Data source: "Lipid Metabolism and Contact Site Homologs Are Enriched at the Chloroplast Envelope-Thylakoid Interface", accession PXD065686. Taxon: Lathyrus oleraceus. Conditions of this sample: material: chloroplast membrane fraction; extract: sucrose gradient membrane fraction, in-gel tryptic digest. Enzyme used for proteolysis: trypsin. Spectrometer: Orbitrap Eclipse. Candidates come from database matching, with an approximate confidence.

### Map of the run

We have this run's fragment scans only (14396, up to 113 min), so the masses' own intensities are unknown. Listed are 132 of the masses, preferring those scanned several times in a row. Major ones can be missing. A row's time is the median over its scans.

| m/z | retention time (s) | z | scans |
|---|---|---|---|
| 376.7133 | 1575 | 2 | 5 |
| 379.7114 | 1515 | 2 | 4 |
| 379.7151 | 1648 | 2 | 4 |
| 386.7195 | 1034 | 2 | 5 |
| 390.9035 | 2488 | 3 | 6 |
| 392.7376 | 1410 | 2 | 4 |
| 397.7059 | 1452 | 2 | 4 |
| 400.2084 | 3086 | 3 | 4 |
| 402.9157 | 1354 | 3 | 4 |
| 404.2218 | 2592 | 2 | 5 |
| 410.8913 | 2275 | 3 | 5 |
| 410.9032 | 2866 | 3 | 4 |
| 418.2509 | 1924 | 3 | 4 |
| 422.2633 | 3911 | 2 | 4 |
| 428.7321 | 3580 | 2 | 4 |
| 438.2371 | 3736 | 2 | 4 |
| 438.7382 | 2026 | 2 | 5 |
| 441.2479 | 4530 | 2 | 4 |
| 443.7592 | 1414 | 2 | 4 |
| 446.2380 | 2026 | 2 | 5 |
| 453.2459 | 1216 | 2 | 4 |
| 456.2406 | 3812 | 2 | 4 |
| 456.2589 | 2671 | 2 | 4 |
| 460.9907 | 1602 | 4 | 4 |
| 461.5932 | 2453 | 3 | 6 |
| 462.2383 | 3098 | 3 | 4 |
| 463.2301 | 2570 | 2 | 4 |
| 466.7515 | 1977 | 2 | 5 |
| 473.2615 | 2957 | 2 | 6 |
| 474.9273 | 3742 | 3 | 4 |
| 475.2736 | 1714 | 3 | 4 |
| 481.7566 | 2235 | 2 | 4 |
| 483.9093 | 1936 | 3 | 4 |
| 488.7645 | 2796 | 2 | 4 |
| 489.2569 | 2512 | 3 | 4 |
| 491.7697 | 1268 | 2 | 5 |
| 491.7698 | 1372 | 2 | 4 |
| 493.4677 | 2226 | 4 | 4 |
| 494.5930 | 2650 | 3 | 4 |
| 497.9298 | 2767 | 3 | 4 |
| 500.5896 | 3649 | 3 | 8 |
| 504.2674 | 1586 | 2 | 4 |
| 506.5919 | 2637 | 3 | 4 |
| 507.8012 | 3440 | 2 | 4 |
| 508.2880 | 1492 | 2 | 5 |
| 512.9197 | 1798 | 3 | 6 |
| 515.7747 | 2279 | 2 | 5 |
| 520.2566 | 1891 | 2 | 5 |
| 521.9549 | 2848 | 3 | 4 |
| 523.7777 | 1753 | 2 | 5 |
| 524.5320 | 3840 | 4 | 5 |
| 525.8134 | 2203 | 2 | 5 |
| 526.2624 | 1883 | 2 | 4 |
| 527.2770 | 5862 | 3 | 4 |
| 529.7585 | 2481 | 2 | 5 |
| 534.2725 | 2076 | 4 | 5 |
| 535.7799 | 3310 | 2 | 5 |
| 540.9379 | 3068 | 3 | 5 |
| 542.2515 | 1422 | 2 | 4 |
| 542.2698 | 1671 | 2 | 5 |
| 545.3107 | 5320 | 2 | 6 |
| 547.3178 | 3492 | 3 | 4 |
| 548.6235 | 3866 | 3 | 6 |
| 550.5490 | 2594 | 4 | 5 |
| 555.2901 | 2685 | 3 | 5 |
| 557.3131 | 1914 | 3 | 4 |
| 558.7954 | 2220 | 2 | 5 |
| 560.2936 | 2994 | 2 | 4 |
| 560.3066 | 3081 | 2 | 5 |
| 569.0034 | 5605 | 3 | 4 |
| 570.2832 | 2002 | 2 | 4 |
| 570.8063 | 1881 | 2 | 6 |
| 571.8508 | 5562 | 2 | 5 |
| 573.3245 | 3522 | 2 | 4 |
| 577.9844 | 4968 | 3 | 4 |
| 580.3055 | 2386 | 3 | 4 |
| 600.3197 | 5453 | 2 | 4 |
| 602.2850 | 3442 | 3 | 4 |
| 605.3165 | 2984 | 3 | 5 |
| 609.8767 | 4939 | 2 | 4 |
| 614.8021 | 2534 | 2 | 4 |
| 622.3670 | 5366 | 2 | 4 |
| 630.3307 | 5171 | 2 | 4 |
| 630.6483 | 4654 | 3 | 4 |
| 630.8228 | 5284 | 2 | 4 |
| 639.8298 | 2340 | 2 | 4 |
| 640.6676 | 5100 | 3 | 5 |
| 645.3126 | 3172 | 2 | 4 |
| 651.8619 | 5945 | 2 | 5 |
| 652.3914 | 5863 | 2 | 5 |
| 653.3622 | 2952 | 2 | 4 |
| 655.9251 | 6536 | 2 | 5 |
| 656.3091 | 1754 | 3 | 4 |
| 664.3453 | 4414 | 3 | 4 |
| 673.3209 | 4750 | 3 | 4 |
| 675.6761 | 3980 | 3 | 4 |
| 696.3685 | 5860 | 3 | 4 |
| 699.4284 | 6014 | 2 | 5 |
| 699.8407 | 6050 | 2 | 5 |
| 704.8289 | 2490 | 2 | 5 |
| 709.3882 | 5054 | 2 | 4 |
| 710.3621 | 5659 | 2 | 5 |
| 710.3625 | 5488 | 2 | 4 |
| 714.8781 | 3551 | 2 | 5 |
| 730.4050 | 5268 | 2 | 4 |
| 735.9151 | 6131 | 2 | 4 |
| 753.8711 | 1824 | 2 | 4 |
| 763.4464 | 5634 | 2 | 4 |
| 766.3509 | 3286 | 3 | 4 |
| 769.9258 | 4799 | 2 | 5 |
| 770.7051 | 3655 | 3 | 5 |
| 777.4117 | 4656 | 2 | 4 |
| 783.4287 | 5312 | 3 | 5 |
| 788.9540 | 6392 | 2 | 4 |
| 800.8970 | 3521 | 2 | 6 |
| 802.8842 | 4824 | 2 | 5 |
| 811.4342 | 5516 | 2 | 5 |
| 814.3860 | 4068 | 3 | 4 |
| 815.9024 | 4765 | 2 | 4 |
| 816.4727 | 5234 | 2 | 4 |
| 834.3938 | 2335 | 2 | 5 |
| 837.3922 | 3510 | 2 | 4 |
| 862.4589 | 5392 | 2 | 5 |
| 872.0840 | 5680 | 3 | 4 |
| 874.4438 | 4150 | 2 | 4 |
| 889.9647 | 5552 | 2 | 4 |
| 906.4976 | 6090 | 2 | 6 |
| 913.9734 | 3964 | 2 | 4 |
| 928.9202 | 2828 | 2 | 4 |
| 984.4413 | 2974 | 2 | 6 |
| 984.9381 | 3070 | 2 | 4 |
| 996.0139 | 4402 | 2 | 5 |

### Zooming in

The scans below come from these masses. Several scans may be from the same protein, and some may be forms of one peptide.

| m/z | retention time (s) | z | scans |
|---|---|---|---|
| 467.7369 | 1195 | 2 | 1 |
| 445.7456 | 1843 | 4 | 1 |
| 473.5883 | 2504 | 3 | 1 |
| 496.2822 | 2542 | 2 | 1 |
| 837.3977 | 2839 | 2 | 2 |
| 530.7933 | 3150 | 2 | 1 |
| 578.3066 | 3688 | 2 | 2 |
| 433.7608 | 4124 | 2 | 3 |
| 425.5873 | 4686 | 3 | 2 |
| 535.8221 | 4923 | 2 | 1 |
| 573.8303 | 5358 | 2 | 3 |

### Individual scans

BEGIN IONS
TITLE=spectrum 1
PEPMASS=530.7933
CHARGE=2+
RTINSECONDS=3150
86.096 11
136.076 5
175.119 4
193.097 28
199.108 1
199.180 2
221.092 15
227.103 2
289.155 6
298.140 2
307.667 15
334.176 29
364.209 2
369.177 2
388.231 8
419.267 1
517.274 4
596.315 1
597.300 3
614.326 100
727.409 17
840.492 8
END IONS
Peptide call: GYLLPEAAAR
Match probability: 0.99
Annotation: 86.096 = immonium L/I | 136.076 = immonium Y | 175.119 = y1 | 193.097 = a2 | 199.108 = int(PE-CO) | 221.092 = b2 | 227.103 = int(PE) | 298.140 = int(PEA) | 307.667 = y6++ | 334.176 = b3 | 364.209 = y7++ | 369.177 = int(PEAA) | 388.231 = y4 | 517.274 = y5 | 596.315 = y6-H2O | 597.300 = y6-NH3 | 614.326 = y6 | 727.409 = y7 | 840.492 = y8

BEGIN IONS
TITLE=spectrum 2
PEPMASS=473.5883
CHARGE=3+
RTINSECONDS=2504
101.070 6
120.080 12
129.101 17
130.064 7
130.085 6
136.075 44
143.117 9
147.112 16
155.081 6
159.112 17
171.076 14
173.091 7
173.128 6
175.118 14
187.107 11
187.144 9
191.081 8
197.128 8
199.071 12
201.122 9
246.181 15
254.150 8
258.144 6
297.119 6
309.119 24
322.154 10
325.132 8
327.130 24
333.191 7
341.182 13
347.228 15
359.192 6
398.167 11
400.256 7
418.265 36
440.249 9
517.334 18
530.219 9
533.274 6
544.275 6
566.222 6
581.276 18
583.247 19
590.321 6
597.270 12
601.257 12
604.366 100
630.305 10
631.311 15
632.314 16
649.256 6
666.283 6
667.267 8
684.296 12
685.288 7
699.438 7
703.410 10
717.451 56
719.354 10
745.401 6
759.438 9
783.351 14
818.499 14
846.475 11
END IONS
Peptide call: ESQANATLSVATVK
Match probability: 0.99
Annotation: 101.070 = immonium Q | 129.101 = y1-H2O | 130.085 = y1-NH3 | 147.112 = y1 | 155.081 = int(AT-H2O) | 159.112 = int(SV-CO) | 173.091 = int(AT) | 187.107 = int(SV) | 199.071 = b2-H2O | 201.122 = y4-NH3++ | 246.181 = y2 | 258.144 = int(SVA) | 327.130 = b3-H2O | 347.228 = y3 | 359.192 = int(SVAT) | 398.167 = b4-H2O | 400.256 = y4-H2O | 418.265 = y4 | 517.334 = y5 | 530.219 = b5 | 583.247 = b6-H2O | 601.257 = b6 | 604.366 = y6 | 684.296 = b7-H2O | 699.438 = y7-H2O | 717.451 = y7 | 818.499 = y8

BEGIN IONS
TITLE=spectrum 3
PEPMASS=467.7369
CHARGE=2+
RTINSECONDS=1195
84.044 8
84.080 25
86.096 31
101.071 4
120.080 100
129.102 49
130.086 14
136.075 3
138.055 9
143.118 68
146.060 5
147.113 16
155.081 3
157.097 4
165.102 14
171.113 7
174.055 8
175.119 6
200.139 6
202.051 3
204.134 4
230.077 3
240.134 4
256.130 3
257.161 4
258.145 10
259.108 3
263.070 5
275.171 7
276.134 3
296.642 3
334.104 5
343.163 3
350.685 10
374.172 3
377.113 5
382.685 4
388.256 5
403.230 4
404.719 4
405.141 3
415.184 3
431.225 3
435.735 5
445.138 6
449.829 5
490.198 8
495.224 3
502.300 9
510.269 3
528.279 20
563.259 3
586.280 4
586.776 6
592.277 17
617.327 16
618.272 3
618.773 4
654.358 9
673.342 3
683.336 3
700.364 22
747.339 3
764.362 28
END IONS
Peptide call: GLM(ox)DNLQK
Match probability: 0.99
Annotation: 84.044 = immonium Q-NH3 | 84.080 = immonium K-NH3 | 86.096 = immonium L/I | 101.071 = immonium Q | 129.102 = y1-H2O | 130.086 = y1-NH3 | 143.118 = a2 | 147.113 = y1 | 171.113 = b2 | 257.161 = y2-H2O | 258.145 = y2-NH3 | 275.171 = y2 | 343.163 = int(DNL) | 350.685 = y6-CH4SO++ | 374.172 = y6-NH3++ | 377.113 = int(M(ox)DN) | 382.685 = y6++ | 388.256 = y3 | 435.735 = prec-CH4SO++ | 490.198 = int(LM(ox)DN) | 502.300 = y4 | 617.327 = y5 | 700.364 = y6-CH4SO | 747.339 = y6-NH3 | 764.362 = y6

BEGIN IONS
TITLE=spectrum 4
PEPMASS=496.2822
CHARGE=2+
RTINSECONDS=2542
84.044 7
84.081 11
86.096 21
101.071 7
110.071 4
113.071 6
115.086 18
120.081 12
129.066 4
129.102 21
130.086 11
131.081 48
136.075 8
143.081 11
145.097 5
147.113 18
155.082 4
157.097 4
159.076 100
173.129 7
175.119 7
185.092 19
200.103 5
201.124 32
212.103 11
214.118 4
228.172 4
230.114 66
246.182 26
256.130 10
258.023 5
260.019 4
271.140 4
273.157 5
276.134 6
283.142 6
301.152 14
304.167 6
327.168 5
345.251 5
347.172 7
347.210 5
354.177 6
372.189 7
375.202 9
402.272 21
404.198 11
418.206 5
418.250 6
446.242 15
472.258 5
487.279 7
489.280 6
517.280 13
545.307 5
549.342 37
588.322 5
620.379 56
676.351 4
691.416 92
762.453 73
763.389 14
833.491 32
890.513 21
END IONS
Peptide call: TGAAAAFGVVK
Match probability: 0.99
Annotation: 84.081 = immonium K-NH3 | 101.071 = int(GA-CO) | 115.086 = int(AA-CO) | 120.081 = immonium F | 129.066 = int(GA) | 129.102 = y1-H2O | 130.086 = y1-NH3 | 131.081 = a2 | 143.081 = int(AA) | 147.113 = y1 | 157.097 = int(GV) | 159.076 = b2 | 200.103 = int(GAA) | 212.103 = b3-H2O | 214.118 = int(AAA) | 228.172 = y2-H2O | 230.114 = b3 | 246.182 = y2 | 271.140 = int(GAAA) | 273.157 = a4 | 276.134 = int(AFG) | 283.142 = b4-H2O | 301.152 = b4 | 304.167 = int(FGV) | 345.251 = y3 | 347.172 = int(AAFG) | 354.177 = b5-H2O | 372.189 = b5 | 375.202 = int(AFGV) | 402.272 = y4 | 487.279 = prec-H2O++ | 549.342 = y5 | 620.379 = y6 | 691.416 = y7 | 762.453 = y8 | 833.491 = y9 | 890.513 = y10

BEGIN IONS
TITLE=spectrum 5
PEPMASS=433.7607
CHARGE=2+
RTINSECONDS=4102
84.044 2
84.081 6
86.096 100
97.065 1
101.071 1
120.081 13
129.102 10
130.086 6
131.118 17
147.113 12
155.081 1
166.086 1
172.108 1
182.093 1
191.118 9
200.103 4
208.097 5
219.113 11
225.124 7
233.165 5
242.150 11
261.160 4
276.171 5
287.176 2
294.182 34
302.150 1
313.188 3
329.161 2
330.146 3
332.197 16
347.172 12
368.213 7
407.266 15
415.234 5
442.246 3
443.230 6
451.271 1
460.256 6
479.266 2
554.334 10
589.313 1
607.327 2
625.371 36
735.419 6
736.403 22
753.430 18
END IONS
Peptide call: IQAFLFK
Match probability: 0.99
Annotation: 84.044 = immonium Q-NH3 | 84.081 = immonium K-NH3 | 86.096 = immonium L/I | 101.071 = immonium Q | 120.081 = immonium F | 129.102 = y1-H2O | 130.086 = y1-NH3 | 147.113 = y1 | 172.108 = int(QA-CO) | 191.118 = int(AF-CO) | 200.103 = int(QA) | 219.113 = int(AF) | 225.124 = b2-NH3 | 233.165 = int(FL-CO) | 242.150 = b2 | 261.160 = int(FL) | 276.171 = y2-H2O | 294.182 = y2 | 313.188 = b3 | 332.197 = int(AFL) | 347.172 = int(QAF) | 407.266 = y3 | 442.246 = b4-H2O | 443.230 = b4-NH3 | 460.256 = b4 | 479.266 = int(AFLF) | 554.334 = y4 | 625.371 = y5 | 736.403 = y6-NH3 | 753.430 = y6

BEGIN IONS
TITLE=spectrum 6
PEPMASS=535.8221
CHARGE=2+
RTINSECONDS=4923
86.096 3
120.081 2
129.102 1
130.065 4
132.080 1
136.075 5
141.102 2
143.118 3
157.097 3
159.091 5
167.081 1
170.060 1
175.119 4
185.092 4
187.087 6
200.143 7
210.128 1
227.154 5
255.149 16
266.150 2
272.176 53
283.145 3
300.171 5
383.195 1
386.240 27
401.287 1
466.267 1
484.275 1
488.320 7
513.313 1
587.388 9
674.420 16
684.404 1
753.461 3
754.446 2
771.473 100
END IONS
Peptide call: WIPSVSLIR
Match probability: 0.99
Annotation: 86.096 = immonium L/I | 157.097 = int(PS-CO) | 159.091 = immonium W | 167.081 = int(PS-H2O) | 175.119 = y1 | 185.092 = int(PS) | 272.176 = a2 | 300.171 = b2 | 386.240 = y7++ | 401.287 = y3 | 484.275 = int(PSVSL) | 488.320 = y4 | 587.388 = y5 | 674.420 = y6 | 753.461 = y7-H2O | 754.446 = y7-NH3 | 771.473 = y7

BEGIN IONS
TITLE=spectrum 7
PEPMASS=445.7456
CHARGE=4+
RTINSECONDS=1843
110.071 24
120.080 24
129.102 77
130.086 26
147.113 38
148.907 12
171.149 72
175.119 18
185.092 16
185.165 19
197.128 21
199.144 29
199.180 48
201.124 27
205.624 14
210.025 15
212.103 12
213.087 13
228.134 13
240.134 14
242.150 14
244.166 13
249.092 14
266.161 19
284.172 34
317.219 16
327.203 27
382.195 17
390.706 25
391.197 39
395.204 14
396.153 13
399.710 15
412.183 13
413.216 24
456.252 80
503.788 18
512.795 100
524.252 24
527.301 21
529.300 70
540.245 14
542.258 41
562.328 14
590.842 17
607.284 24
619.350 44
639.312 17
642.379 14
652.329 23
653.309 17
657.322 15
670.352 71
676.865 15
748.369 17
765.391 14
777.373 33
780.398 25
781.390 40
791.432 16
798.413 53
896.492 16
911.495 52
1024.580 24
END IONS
Peptide call: VVQTDGGVLLQKEEHK
Match probability: 0.99
Annotation: 110.071 = immonium H | 129.102 = y1-H2O | 130.086 = y1-NH3 | 147.113 = y1 | 171.149 = a2 | 199.144 = b2 | 228.134 = int(VQ) | 242.150 = int(LQ) | 266.161 = y2-H2O | 284.172 = y2 | 327.203 = b3 | 390.706 = y6-H2O++ | 391.197 = y6-NH3++ | 395.204 = y3-H2O | 396.153 = int(EEH) | 399.710 = y6++ | 413.216 = y3 | 456.252 = y7++ | 503.788 = y8-H2O++ | 512.795 = y8++ | 524.252 = y4-H2O | 542.258 = y4 | 562.328 = y9++ | 590.842 = y10++ | 619.350 = y11++ | 639.312 = b7-H2O | 657.322 = b7 | 670.352 = y5 | 676.865 = y12++ | 780.398 = y6-H2O | 781.390 = y6-NH3 | 798.413 = y6 | 911.495 = y7 | 1024.580 = y8

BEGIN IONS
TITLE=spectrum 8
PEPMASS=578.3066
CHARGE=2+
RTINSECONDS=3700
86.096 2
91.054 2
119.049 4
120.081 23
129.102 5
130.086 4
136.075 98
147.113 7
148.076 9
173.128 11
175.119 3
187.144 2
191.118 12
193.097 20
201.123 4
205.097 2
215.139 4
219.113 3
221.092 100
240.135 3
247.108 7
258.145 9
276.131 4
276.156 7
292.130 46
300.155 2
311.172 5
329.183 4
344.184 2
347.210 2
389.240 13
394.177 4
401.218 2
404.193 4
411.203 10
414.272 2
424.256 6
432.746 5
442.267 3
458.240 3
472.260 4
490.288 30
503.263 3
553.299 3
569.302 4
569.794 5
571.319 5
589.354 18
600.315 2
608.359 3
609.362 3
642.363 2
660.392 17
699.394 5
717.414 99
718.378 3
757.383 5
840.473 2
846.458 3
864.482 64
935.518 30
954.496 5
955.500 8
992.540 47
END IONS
Peptide call: YGAFGAVTLEK
Match probability: 0.99
Annotation: 86.096 = immonium L/I | 120.081 = immonium F | 129.102 = y1-H2O | 130.086 = y1-NH3 | 136.075 = immonium Y | 147.113 = y1 | 173.128 = int(VT-CO) | 187.144 = int(TL-CO) | 191.118 = int(AF-CO) | 193.097 = a2 | 201.123 = int(VT) | 205.097 = int(FG) | 215.139 = int(TL) | 219.113 = int(AF) | 221.092 = b2 | 258.145 = y2-H2O | 276.156 = y2 | 292.130 = b3 | 329.183 = int(GAVT) | 344.184 = int(TLE) | 389.240 = y3 | 432.746 = y8++ | 490.288 = y4 | 569.302 = prec-H2O++ | 569.794 = prec-NH3++ | 589.354 = y5 | 660.392 = y6 | 717.414 = y7 | 864.482 = y8 | 935.518 = y9 | 992.540 = y10

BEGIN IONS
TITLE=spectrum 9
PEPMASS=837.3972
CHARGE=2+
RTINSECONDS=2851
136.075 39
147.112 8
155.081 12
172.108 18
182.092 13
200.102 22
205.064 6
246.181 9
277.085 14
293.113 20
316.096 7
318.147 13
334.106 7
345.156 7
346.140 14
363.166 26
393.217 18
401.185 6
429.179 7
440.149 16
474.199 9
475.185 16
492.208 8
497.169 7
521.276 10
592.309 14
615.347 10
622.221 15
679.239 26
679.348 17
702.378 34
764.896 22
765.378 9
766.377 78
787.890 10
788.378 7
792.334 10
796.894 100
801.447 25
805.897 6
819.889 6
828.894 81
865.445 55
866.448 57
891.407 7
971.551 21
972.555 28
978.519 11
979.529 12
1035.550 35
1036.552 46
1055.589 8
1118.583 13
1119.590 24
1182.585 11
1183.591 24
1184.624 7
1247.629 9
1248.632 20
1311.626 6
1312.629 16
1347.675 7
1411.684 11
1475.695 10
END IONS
Peptide call: QAYEM(ox)GLVSSAQM(ox)VK
Match probability: 0.99
Annotation: 136.075 = immonium Y | 147.112 = y1 | 172.108 = a2 | 182.092 = b2-H2O | 200.102 = b2 | 205.064 = int(M(ox)G) | 246.181 = y2 | 277.085 = int(EM(ox)) | 293.113 = int(YE) | 316.096 = int(EM(ox)G-H2O) | 318.147 = int(M(ox)GL) | 334.106 = int(EM(ox)G) | 345.156 = b3-H2O | 346.140 = b3-NH3 | 363.166 = b3 | 393.217 = y3 | 440.149 = int(YEM(ox)) | 474.199 = b4-H2O | 475.185 = b4-NH3 | 492.208 = b4 | 497.169 = int(YEM(ox)G) | 521.276 = y4 | 592.309 = y5 | 615.347 = y6-CH4SO | 622.221 = b5-NH3 | 679.239 = b6-NH3 | 679.348 = y6 | 702.378 = y7-CH4SO | 766.377 = y7 | 801.447 = y8-CH4SO | 865.445 = y8 | 866.448 = y8 iso1 | 971.551 = y10-CH4SO | 978.519 = y9 | 979.529 = y9 iso1 | 1035.550 = y10 | 1118.583 = y11-CH4SO | 1182.585 = y11 | 1247.629 = y12-CH4SO | 1311.626 = y12

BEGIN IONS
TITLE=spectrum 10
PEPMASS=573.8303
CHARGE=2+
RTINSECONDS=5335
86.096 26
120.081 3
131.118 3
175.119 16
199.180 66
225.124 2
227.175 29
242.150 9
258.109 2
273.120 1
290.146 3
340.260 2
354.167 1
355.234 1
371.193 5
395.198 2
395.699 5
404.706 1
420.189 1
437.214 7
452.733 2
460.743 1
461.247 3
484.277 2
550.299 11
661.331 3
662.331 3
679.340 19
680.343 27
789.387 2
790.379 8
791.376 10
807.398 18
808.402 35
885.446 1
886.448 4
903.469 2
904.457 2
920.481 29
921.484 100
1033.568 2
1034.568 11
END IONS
Peptide call: IILQELFDR
Match probability: 0.99
Annotation: 86.096 = immonium L/I | 120.081 = immonium F | 175.119 = y1 | 199.180 = a2 | 227.175 = b2 | 242.150 = int(LQ) | 258.109 = int(QE) | 273.120 = y2-NH3 | 290.146 = y2 | 340.260 = b3 | 355.234 = int(ILQ) | 371.193 = int(LQE) | 395.198 = y6-H2O++ | 420.189 = y3-NH3 | 437.214 = y3 | 460.743 = y7++ | 484.277 = int(ILQE) | 550.299 = y4 | 661.331 = y5-H2O | 679.340 = y5 | 789.387 = y6-H2O | 790.379 = y6-NH3 | 807.398 = y6 | 920.481 = y7 | 1033.568 = y8

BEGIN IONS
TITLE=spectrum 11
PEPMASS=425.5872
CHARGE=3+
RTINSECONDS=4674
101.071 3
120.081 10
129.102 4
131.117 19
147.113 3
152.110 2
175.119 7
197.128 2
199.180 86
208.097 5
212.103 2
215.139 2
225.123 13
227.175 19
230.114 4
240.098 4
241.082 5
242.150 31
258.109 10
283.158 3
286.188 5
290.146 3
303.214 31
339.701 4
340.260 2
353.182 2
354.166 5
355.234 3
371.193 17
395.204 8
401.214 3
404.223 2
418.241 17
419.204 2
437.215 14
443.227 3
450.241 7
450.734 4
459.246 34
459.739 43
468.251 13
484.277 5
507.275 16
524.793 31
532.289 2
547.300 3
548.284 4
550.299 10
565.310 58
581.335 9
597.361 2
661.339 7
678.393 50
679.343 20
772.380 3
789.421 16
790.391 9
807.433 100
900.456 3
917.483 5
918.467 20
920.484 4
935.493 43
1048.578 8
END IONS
Compared with scan 10, the neutral mass is about 128.09 Da heavier. Shared peaks include that scan's b2 and b3. Shifted by that mass: that scan's y1 to 303.214 (y2 here), y2 to 418.241 (y3 here), y3 to 565.310 (y4 here), y4 to 678.393 (y5 here), y5 to 807.433 (y6 here).
Peptide call: IILQELFDRK
Match probability: 0.99
Annotation: 101.071 = immonium Q | 120.081 = immonium F | 129.102 = y1-H2O | 147.113 = y1 | 152.110 = y2++ | 199.180 = a2 | 227.175 = b2 | 230.114 = int(QE-CO) | 240.098 = int(QE-H2O) | 242.150 = int(LQ) | 258.109 = int(QE) | 283.158 = y4++ | 286.188 = y2-NH3 | 303.214 = y2 | 339.701 = y5++ | 340.260 = b3 | 353.182 = int(LQE-H2O) | 355.234 = int(ILQ) | 371.193 = int(LQE) | 401.214 = y3-NH3 | 404.223 = y6++ | 418.241 = y3 | 419.204 = int(FDR) | 459.246 = y7-H2O++ | 459.739 = y7-NH3++ | 468.251 = y7++ | 484.277 = int(ILQE) | 524.793 = y8++ | 532.289 = int(LFDR) | 547.300 = y4-H2O | 548.284 = y4-NH3 | 565.310 = y4 | 581.335 = y9++ | 597.361 = b5 | 678.393 = y5 | 789.421 = y6-H2O | 807.433 = y6 | 917.483 = y7-H2O | 918.467 = y7-NH3 | 935.493 = y7 | 1048.578 = y8

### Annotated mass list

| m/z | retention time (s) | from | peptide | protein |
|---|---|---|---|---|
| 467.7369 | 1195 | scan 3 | GLM(ox)DNLQK | Uncharacterized protein (A0A9D4YK10) |
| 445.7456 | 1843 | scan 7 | VVQTDGGVLLQKEEHK | Plastid-lipid-associated protein 8 (A0A9D4W436) |
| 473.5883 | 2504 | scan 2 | ESQANATLSVATVK | Protein NLRC3 (A0A9D4YDX6) |
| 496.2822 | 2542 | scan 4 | TGAAAAFGVVK | Uncharacterized protein (A0A9D4YK10) |
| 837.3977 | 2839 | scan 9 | QAYEM(ox)GLVSSAQM(ox)VK | Protein RETICULATA-RELATED 1, chloroplastic (A0A9D5ALS9) |
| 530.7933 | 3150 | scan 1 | GYLLPEAAAR | monodehydroascorbate reductase (NADH) (A0A9D5B5F5) |
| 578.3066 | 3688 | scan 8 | YGAFGAVTLEK | Protein RETICULATA-RELATED 1, chloroplastic (A0A9D5ALS9) |
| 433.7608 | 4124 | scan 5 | IQAFLFK | Protein RETICULATA-RELATED 1, chloroplastic (A0A9D5ALS9) |
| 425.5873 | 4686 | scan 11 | IILQELFDRK | Protein RETICULATA-RELATED 1, chloroplastic (A0A9D5ALS9) |
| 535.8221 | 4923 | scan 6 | WIPSVSLIR | Variant 2, ABC transporter G member 7 (A0A9D5AB04) |
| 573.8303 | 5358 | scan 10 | IILQELFDR | Protein RETICULATA-RELATED 1, chloroplastic (A0A9D5ALS9) |

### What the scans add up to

- Scans 3 and 4: 2 peptides of Uncharacterized protein (KIW84_010008, A0A9D4YK10). These scans cover residues 59-66 and 211-221 of its 301 residues.
- Scans 5, 8, 9, 10 and 11: 5 peptides of Protein RETICULATA-RELATED 1, chloroplastic (KIW84_056920, A0A9D5ALS9). These scans cover residues 90-100, 167-176, 198-212 and 341-347 of its 526 residues.